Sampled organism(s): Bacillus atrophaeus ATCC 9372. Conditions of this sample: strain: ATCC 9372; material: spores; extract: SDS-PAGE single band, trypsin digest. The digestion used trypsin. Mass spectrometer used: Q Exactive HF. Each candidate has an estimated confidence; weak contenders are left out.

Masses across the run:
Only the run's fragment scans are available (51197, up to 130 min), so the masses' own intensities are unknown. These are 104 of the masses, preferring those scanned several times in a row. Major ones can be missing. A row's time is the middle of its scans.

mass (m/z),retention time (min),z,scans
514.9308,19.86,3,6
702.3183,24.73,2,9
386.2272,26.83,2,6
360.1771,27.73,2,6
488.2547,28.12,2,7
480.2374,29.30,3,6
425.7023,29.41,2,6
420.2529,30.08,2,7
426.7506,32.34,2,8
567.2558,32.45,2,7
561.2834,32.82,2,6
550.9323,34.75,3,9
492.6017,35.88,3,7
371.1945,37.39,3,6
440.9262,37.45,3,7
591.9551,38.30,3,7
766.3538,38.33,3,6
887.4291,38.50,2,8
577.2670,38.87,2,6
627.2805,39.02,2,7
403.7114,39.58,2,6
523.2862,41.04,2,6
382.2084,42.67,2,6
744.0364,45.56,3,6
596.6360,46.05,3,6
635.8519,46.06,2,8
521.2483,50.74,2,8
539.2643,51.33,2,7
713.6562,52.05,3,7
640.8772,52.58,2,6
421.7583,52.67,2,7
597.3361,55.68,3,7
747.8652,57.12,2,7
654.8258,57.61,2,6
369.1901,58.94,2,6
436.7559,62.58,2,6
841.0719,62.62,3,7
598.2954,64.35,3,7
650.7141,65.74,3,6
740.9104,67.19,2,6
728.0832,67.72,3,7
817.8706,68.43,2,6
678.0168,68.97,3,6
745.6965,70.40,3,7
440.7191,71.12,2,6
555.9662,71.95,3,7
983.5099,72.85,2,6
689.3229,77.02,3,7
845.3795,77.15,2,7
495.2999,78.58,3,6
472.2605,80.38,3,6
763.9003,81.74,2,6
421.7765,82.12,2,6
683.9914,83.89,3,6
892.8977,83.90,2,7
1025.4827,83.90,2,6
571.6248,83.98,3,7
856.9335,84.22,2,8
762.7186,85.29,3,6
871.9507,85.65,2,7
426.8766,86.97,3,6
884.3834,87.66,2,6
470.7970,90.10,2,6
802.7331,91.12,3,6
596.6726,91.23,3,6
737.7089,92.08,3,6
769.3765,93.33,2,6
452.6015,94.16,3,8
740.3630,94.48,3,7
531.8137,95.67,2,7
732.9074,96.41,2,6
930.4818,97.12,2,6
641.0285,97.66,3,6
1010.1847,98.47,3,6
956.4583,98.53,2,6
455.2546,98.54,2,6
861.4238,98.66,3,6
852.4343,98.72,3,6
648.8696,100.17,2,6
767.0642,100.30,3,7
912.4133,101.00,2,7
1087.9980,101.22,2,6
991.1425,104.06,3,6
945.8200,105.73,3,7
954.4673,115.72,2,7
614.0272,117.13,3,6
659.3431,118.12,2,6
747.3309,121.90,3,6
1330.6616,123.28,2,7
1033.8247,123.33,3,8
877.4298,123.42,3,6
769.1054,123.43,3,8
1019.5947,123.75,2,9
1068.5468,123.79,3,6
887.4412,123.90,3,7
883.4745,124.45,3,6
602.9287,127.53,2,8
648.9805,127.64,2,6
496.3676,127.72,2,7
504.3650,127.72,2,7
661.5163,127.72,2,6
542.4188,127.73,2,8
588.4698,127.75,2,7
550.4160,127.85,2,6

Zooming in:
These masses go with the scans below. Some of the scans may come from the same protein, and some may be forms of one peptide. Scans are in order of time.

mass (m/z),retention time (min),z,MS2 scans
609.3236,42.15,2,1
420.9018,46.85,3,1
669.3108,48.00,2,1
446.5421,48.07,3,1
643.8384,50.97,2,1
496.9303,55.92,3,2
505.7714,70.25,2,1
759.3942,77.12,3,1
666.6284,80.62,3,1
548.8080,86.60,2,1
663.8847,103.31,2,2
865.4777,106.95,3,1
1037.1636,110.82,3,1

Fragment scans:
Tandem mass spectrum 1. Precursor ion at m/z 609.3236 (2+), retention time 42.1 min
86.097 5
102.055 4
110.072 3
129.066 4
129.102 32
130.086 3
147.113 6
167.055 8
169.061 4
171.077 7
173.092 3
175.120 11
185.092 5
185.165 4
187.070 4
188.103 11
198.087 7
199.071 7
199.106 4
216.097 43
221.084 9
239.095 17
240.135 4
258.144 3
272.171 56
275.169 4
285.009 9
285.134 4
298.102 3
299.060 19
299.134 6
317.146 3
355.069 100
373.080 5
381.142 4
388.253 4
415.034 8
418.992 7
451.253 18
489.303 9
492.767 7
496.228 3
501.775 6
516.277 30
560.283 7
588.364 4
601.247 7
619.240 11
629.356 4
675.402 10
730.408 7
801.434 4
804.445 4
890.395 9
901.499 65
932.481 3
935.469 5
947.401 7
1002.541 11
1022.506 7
Candidate sequences:
- NTTPESVTLQK (confidence 99%)
Protein: UDP-N-acetylmuramoyl-L-alanyl-D-glutamate--2,6-diaminopimelate ligase (murE, A0ABN3Z842)
Labelled peaks:
imm L/I: 86.097
imm E: 102.055
y1-H2O+: 129.102
y1-NH3+: 130.086
y1+: 147.113
a2+: 188.103
b2-H2O+: 198.087
b2-NH3+: 199.071
b2+: 216.097
y2-NH3+: 258.144
y2+: 275.169
b3-H2O+: 299.134
b3+: 317.146
y3+: 388.253
y8++: 451.253
y4+: 489.303
y9-H2O++: 492.767
y9++: 501.775
y5+: 588.364
y6+: 675.402
y7+: 804.445
y8+: 901.499
y9+: 1002.541

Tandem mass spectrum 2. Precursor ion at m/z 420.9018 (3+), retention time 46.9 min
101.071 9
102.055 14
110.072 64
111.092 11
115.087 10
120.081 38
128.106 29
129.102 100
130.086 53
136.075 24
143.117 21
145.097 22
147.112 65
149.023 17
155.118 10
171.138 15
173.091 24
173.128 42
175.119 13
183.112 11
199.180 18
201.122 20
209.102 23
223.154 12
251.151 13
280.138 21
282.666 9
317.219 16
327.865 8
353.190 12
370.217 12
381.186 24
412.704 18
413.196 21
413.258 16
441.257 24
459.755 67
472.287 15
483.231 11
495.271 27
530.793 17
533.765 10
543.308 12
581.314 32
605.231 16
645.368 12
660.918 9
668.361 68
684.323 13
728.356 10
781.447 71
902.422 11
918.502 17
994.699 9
Candidate sequences:
- VTAAHISTYGIK (confidence 99%)
Protein: UDP-N-acetylmuramoyl-L-alanyl-D-glutamate--2,6-diaminopimelate ligase (murE, A0ABN3Z842)
Labelled peaks:
imm H: 110.072
y1-H2O+: 129.102
y1-NH3+: 130.086
imm Y: 136.075
int(TA-CO): 145.097
y1+: 147.112
int(TA): 173.091
a2+: 173.128
b2-H2O+: 183.112
b2+: 201.122
int(AH): 209.102
int(HI-CO): 223.154
int(HI): 251.151
int(AAH): 280.138
y3+: 317.219
int(TAAH): 381.186
y8++: 459.755
y9++: 495.271
y10++: 530.793
y11++: 581.314
y6+: 668.361
y7+: 781.447
y8+: 918.502

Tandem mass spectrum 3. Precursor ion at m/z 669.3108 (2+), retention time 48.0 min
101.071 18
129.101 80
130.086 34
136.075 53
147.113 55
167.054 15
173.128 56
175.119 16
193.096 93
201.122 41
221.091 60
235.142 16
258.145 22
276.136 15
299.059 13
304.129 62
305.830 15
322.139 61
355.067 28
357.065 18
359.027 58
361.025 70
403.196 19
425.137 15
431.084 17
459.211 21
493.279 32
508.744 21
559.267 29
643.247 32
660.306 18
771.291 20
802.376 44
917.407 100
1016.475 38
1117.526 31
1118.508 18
Candidate sequences:
- GYTVDGHDFAQK (confidence 99%)
Protein: UDP-N-acetylmuramoyl-L-alanyl-D-glutamate--2,6-diaminopimelate ligase (murE, A0ABN3Z842)
Labelled peaks:
imm Q: 101.071
y1-H2O+: 129.101
y1-NH3+: 130.086
imm Y: 136.075
y1+: 147.113
int(TV-CO): 173.128
a2+: 193.096
int(TV): 201.122
b2+: 221.091
y2-NH3+: 258.145
b3-H2O+: 304.129
b3+: 322.139
b4-H2O+: 403.196
y8++: 459.211
y4+: 493.279
y9++: 508.744
y10++: 559.267
p-H2O++: 660.306
y7+: 802.376
y8+: 917.407
y9+: 1016.475
y10+: 1117.526

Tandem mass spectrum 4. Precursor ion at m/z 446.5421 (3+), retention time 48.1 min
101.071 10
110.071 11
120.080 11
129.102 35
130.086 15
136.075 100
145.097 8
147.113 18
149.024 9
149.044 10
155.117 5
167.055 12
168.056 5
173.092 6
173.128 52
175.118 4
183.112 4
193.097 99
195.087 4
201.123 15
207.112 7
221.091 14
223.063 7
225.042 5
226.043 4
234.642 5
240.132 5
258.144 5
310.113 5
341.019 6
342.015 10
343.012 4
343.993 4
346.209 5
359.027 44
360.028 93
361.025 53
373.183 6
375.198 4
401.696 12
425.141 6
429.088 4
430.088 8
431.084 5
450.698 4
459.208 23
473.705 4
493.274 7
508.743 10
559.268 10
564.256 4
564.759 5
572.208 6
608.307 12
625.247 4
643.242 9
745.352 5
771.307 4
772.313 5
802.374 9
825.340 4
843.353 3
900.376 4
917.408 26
The same neutral mass as scan 3, in a different charge state and at about the same time. Shared peaks include that scan's b2+, y1+, y4+, y7+, y8+, y8++, y9++ and y10++.
Candidate sequences:
- GYTVDGHDFAQK (confidence 99%)
Protein: UDP-N-acetylmuramoyl-L-alanyl-D-glutamate--2,6-diaminopimelate ligase (murE, A0ABN3Z842)
Labelled peaks:
imm Q: 101.071
imm H: 110.071
imm F: 120.080
y1-H2O+: 129.102
y1-NH3+: 130.086
imm Y: 136.075
y1+: 147.113
int(TV-CO): 173.128
int(TV-H2O): 183.112
a2+: 193.097
int(GH): 195.087
int(TV): 201.123
b2+: 221.091
y2-NH3+: 258.144
int(DGH): 310.113
y3+: 346.209
y6++: 373.183
y7++: 401.696
int(DGHD): 425.141
y8-NH3++: 450.698
y8++: 459.208
y4+: 493.274
y9++: 508.743
y10++: 559.268
y5+: 608.307
y6+: 745.352
y7+: 802.374
y8-NH3+: 900.376
y8+: 917.408

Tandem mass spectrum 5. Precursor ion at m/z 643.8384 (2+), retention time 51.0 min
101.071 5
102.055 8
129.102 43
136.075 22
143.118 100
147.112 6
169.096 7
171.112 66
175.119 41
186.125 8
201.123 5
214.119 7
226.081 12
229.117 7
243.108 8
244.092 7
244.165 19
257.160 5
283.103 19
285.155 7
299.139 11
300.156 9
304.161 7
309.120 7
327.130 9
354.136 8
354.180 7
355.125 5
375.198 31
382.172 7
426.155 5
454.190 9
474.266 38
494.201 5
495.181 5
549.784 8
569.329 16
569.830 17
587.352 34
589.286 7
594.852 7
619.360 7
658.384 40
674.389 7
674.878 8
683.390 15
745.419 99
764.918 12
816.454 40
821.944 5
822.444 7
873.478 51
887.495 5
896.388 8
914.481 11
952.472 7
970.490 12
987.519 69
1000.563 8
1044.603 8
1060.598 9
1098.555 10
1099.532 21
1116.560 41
Candidate sequences:
- AVENGASAIVAER (confidence 99%)
Protein: UDP-N-acetylmuramoyl-L-alanyl-D-glutamate--2,6-diaminopimelate ligase (murE, A0ABN3Z842)
Labelled peaks:
imm E: 102.055
a2+: 143.118
b2+: 171.112
y1+: 175.119
int(VE-CO): 201.123
int(EN-H2O): 226.081
int(VE): 229.117
int(NGA): 243.108
int(EN): 244.092
b3+: 300.156
y2+: 304.161
y3+: 375.198
b5-NH3+: 454.190
y4+: 474.266
y11-H2O++: 549.784
y5+: 587.352
y6+: 658.384
y7+: 745.419
y8+: 816.454
y9+: 873.478
y10-NH3+: 970.490
y10+: 987.519
y11-H2O+: 1098.555
y11-NH3+: 1099.532
y11+: 1116.560

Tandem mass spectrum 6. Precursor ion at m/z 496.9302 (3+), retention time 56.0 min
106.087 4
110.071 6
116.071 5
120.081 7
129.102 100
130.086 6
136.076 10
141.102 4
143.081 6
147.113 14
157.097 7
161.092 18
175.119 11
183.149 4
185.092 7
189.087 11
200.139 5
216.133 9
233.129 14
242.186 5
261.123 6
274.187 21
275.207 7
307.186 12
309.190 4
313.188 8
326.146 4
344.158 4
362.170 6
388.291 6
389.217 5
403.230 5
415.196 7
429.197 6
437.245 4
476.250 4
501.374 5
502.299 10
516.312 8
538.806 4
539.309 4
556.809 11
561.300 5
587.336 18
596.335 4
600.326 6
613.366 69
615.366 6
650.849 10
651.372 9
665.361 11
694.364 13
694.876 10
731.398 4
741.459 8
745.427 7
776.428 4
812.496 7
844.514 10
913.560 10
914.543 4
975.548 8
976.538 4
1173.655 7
Candidate sequences:
- TSTSHMVDEILKK (confidence 99%)
Protein: UDP-N-acetylmuramoyl-L-alanyl-D-glutamate--2,6-diaminopimelate ligase (murE, A0ABN3Z842)
Labelled peaks:
imm H: 110.071
y1-H2O+: 129.102
y1-NH3+: 130.086
y1+: 147.113
a2+: 161.092
b2+: 189.087
y2+: 275.207
int(TSH): 326.146
y3+: 388.291
y4+: 501.374
y9++: 556.809
y10++: 600.326
y11++: 650.849
y12++: 694.364
y7+: 844.514
y8+: 975.548

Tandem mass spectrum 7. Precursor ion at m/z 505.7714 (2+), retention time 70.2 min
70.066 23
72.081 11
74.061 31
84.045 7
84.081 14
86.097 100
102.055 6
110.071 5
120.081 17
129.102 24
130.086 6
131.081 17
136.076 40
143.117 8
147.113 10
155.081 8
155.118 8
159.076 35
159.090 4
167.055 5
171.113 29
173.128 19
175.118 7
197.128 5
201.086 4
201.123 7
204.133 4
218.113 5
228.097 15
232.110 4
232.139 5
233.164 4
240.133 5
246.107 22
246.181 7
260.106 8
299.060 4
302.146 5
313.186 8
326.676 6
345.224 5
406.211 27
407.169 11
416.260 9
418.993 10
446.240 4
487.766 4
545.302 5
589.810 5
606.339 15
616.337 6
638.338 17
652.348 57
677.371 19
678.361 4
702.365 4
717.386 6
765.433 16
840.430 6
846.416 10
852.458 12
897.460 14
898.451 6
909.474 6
Candidate sequences:
- TGSLFVC[Carbamidomethyl]VK (confidence 99%)
Protein: UDP-N-acetylmuramoyl-L-alanyl-D-glutamate--2,6-diaminopimelate ligase (murE, A0ABN3Z842)
Labelled peaks:
imm V: 72.081
a1+: 74.061
imm K-NH3: 84.081
imm L/I: 86.097
imm F: 120.081
y1-H2O+: 129.102
y1-NH3+: 130.086
a2+: 131.081
y1+: 147.113
b2+: 159.076
int(SL-CO): 173.128
int(SL): 201.123
a3+: 218.113
b3-H2O+: 228.097
int(VC[Carbamidomethyl]-CO): 232.110
b3+: 246.107
y2+: 246.181
int(VC[Carbamidomethyl]): 260.106
y5++: 326.676
y3+: 406.211
y8-H2O++: 446.240
y5+: 652.348
y6+: 765.433
b8-H2O+: 846.416
y7+: 852.458
y8+: 909.474
Likely co-fragmented peptide: LGAPGFKETAEALGR (3+), giving b2+ 171.113, y1+ 175.118, y2+ 232.139, y3+ 345.224, y4+ 416.260, y5+ 545.302, y6+ 616.337, y7+ 717.386

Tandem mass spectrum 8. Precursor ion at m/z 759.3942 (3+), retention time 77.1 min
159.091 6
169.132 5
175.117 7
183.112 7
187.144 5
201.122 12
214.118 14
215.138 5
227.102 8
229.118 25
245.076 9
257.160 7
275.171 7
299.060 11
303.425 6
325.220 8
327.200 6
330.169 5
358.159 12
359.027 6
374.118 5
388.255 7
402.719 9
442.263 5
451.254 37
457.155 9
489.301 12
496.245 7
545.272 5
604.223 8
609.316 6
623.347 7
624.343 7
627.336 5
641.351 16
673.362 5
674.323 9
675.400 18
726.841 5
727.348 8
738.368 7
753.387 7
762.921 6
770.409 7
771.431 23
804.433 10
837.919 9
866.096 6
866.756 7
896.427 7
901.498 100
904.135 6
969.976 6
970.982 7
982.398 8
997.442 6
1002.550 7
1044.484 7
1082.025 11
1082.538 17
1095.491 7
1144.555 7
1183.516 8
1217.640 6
Compared with scan 1, the neutral mass is about 1058.53 Da heavier. Shared peaks include scan 1's y2+, y3+, y4+, y6+, y7+, y8+, y8++ and y9+.
Candidate sequences:
- IDEETFPVKNTTPESVTLQK (confidence 99%)
Protein: UDP-N-acetylmuramoyl-L-alanyl-D-glutamate--2,6-diaminopimelate ligase (murE, A0ABN3Z842)
Labelled peaks:
int(TL-CO): 187.144
a2+: 201.122
int(TL): 215.138
int(PE): 227.102
b2+: 229.118
int(DE): 245.076
y2-H2O+: 257.160
y2+: 275.171
int(PVK): 325.220
a3+: 330.169
b3+: 358.159
int(DEE): 374.118
y3+: 388.255
y7++: 402.719
int(VTLQ): 442.263
y8++: 451.254
y4+: 489.301
y11++: 609.316
int(PESVTL): 627.336
y12++: 673.362
y6+: 675.400
p-H2O+++: 753.387
y14-NH3++: 762.921
y14++: 771.431
y7+: 804.433
y8+: 901.498
y9+: 1002.550
y19++: 1082.025
y11+: 1217.640

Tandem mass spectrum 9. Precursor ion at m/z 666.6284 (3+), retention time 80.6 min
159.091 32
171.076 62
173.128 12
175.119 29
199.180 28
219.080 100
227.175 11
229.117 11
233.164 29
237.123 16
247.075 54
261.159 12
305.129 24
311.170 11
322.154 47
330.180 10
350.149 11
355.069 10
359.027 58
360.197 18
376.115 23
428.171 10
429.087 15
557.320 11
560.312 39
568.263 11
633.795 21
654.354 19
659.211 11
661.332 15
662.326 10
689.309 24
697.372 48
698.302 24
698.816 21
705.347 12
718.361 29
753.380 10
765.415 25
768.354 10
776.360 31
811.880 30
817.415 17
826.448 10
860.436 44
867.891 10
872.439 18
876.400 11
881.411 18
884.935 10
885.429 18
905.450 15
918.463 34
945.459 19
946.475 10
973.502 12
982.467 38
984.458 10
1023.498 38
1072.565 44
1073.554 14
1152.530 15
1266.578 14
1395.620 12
Candidate sequences:
- DMEAGVENEYYHSIANR (confidence 99%)
Protein: UDP-N-acetylmuramoyl-L-alanyl-D-glutamate--2,6-diaminopimelate ligase (murE, A0ABN3Z842)
Labelled peaks:
y1+: 175.119
a2+: 219.080
b2+: 247.075
y3+: 360.197
b3+: 376.115
y5+: 560.312
y9-NH3++: 568.263
y10++: 633.795
y11-H2O++: 689.309
y6+: 697.372
y13++: 776.360
y14++: 811.880
y7+: 860.436
y15-NH3++: 867.891
y15++: 876.400
y8+: 1023.498
y9+: 1152.530
y10+: 1266.578
y11+: 1395.620

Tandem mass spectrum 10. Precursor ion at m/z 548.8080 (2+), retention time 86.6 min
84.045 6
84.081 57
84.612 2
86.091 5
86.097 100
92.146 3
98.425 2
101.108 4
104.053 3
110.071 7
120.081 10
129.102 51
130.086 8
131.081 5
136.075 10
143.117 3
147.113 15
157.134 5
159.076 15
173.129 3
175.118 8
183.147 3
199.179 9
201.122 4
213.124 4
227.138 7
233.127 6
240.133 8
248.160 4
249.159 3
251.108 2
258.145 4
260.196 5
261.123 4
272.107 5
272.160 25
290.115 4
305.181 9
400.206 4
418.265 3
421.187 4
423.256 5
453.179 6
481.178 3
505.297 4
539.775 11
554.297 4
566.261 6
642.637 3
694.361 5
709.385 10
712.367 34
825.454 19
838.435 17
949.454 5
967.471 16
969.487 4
Candidate sequences:
- TGLIGTMYIK (confidence 99%)
Protein: UDP-N-acetylmuramoyl-L-alanyl-D-glutamate--2,6-diaminopimelate ligase (murE, A0ABN3Z842)
Labelled peaks:
imm K-NH3: 84.081
imm L/I: 86.097
imm K: 101.108
imm M: 104.053
y1-H2O+: 129.102
y1-NH3+: 130.086
a2+: 131.081
imm Y: 136.075
y1+: 147.113
b2+: 159.076
y2+: 260.196
int(GTM-H2O): 272.107
b3+: 272.160
int(GTM): 290.115
y3+: 423.256
int(GTMY): 453.179
y4+: 554.297
y6-H2O+: 694.361
y6+: 712.367
y7+: 825.454

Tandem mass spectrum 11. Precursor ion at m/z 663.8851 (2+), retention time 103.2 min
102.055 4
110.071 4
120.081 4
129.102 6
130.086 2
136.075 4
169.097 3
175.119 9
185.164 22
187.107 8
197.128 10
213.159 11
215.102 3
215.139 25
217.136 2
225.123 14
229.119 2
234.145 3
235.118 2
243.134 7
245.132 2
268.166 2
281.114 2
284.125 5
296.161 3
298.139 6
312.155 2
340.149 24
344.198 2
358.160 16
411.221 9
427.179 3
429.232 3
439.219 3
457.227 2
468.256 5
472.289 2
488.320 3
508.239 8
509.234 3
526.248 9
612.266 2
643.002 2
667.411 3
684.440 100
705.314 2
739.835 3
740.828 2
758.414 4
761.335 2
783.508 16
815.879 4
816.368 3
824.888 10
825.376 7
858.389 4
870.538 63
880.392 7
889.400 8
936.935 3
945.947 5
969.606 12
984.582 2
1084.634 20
Candidate sequences:
- ELDVSVPVTIVR (confidence 99%)
Protein: UDP-N-acetylmuramoyl-L-alanyl-D-glutamate--2,6-diaminopimelate ligase (murE, A0ABN3Z842)
Labelled peaks:
a1+: 102.055
int(VS-H2O): 169.097
y1+: 175.119
int(VS): 187.107
int(VP): 197.128
int(DV): 215.102
a2+: 215.139
b2-H2O+: 225.123
int(LD): 229.119
b2+: 243.134
b3-H2O+: 340.149
b3+: 358.160
a4+: 429.232
b4-H2O+: 439.219
b4+: 457.227
y4+: 488.320
b5-H2O+: 526.248
y6-NH3+: 667.411
y6+: 684.440
y7+: 783.508
y8+: 870.538
y9+: 969.606
y10+: 1084.634
Likely co-fragmented peptide: LVMLLTNAPSIR (2+), giving b2+ 213.159, b3+ 344.198, y4+ 472.289, y7+ 758.414, y9+ 984.582

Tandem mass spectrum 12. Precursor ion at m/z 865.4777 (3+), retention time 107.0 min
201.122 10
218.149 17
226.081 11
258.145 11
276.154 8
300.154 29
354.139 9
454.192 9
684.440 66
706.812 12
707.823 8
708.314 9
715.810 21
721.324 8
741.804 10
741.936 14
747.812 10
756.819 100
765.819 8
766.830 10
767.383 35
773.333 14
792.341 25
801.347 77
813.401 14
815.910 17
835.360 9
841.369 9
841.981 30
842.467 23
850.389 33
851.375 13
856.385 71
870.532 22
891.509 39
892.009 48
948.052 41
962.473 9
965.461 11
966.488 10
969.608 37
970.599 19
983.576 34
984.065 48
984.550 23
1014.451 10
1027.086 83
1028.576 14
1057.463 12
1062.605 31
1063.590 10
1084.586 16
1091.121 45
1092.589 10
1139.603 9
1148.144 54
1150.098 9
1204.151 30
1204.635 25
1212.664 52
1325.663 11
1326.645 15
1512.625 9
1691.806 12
Relative to scan 11, the neutral mass is about 1267.66 Da heavier. Recurring here: scan 11's y6+, y8+ and y9+.
Candidate sequences:
- AVENGASAIVAERELDVSVPVTIVR (confidence 99%)
Protein: UDP-N-acetylmuramoyl-L-alanyl-D-glutamate--2,6-diaminopimelate ligase (murE, A0ABN3Z842)
Labelled peaks:
int(VT): 201.122
b3+: 300.154
b5-NH3+: 454.192
y6+: 684.440
y13++: 741.936
b9+: 813.401
y15++: 841.981
y8+: 870.532
y16++: 891.509
y16++ isotope: 892.009
y17++: 948.052
b11-NH3+: 966.488
y9+: 969.608
y18++: 983.576
y19++: 1027.086
y20++: 1062.605
y21++: 1091.121
y22-NH3++: 1139.603
y22++: 1148.144
y23-NH3++: 1204.151
y23++: 1212.664

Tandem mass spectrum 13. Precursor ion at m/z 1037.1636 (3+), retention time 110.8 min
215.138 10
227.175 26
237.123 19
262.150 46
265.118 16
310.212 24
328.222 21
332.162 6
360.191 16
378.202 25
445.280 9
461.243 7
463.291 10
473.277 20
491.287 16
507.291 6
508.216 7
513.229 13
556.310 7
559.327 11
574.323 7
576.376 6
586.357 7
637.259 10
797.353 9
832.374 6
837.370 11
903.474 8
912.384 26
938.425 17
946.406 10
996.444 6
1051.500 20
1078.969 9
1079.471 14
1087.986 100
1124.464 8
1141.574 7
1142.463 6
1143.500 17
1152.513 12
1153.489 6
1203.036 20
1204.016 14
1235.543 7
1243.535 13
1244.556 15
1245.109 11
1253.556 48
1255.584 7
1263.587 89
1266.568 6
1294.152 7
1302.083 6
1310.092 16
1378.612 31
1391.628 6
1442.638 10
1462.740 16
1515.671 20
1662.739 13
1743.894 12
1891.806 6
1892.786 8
Candidate sequences:
- LLTYLTTEPSVNDFHDPDITSIEMDSR (confidence 99%)
Protein: UDP-N-acetylmuramoyl-L-alanyl-D-glutamate--2,6-diaminopimelate ligase (murE, A0ABN3Z842)
Labelled peaks:
int(LT): 215.138
b2+: 227.175
int(TY-CO): 237.123
y2+: 262.150
int(TY): 265.118
b3-H2O+: 310.212
b3+: 328.222
int(LTY-H2O): 360.191
int(LTY): 378.202
a4+: 463.291
b4-H2O+: 473.277
b4+: 491.287
y4+: 508.216
int(PSVND): 513.229
b5-H2O+: 586.357
y5+: 637.259
y7+: 837.370
y8+: 938.425
y16++: 946.406
y9+: 1051.500
y19-H2O++: 1078.969
y19-NH3++: 1079.471
y19++: 1087.986
y20-H2O++: 1143.500
y20++: 1152.513
y21++: 1203.036
y22-H2O++: 1244.556
y22++: 1253.556
y11+: 1263.587
y23++: 1310.092
y12+: 1378.612
y24++: 1391.628
y13+: 1515.671
y14+: 1662.739
y16+: 1891.806

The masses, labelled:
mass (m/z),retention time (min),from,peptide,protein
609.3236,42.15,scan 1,NTTPESVTLQK,murE
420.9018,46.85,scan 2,VTAAHISTYGIK,murE
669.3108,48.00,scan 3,GYTVDGHDFAQK,murE
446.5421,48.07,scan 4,GYTVDGHDFAQK,murE
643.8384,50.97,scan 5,AVENGASAIVAER,murE
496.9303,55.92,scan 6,TSTSHMVDEILKK,murE
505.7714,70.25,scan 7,TGSLFVC[Carbamidomethyl]VK,murE
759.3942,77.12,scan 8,IDEETFPVKNTTPESVTLQK,murE
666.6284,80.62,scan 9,DMEAGVENEYYHSIANR,murE
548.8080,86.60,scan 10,TGLIGTMYIK,murE
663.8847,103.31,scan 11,ELDVSVPVTIVR,murE
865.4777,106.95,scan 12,AVENGASAIVAERELDVSVPVTIVR,murE
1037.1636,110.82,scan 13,LLTYLTTEPSVNDFHDPDITSIEMDSR,murE

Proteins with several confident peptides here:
- Scans 1, 2, 3, 4, 5, 6, 7, 8, 9, 10, 11, 12 and 13: 12 peptides of UDP-N-acetylmuramoyl-L-alanyl-D-glutamate--2,6-diaminopimelate ligase (murE, A0ABN3Z842). These scans cover residues 6-32, 36-81, 114-126, 131-160, 252-263 and 421-437 of its 490 residues.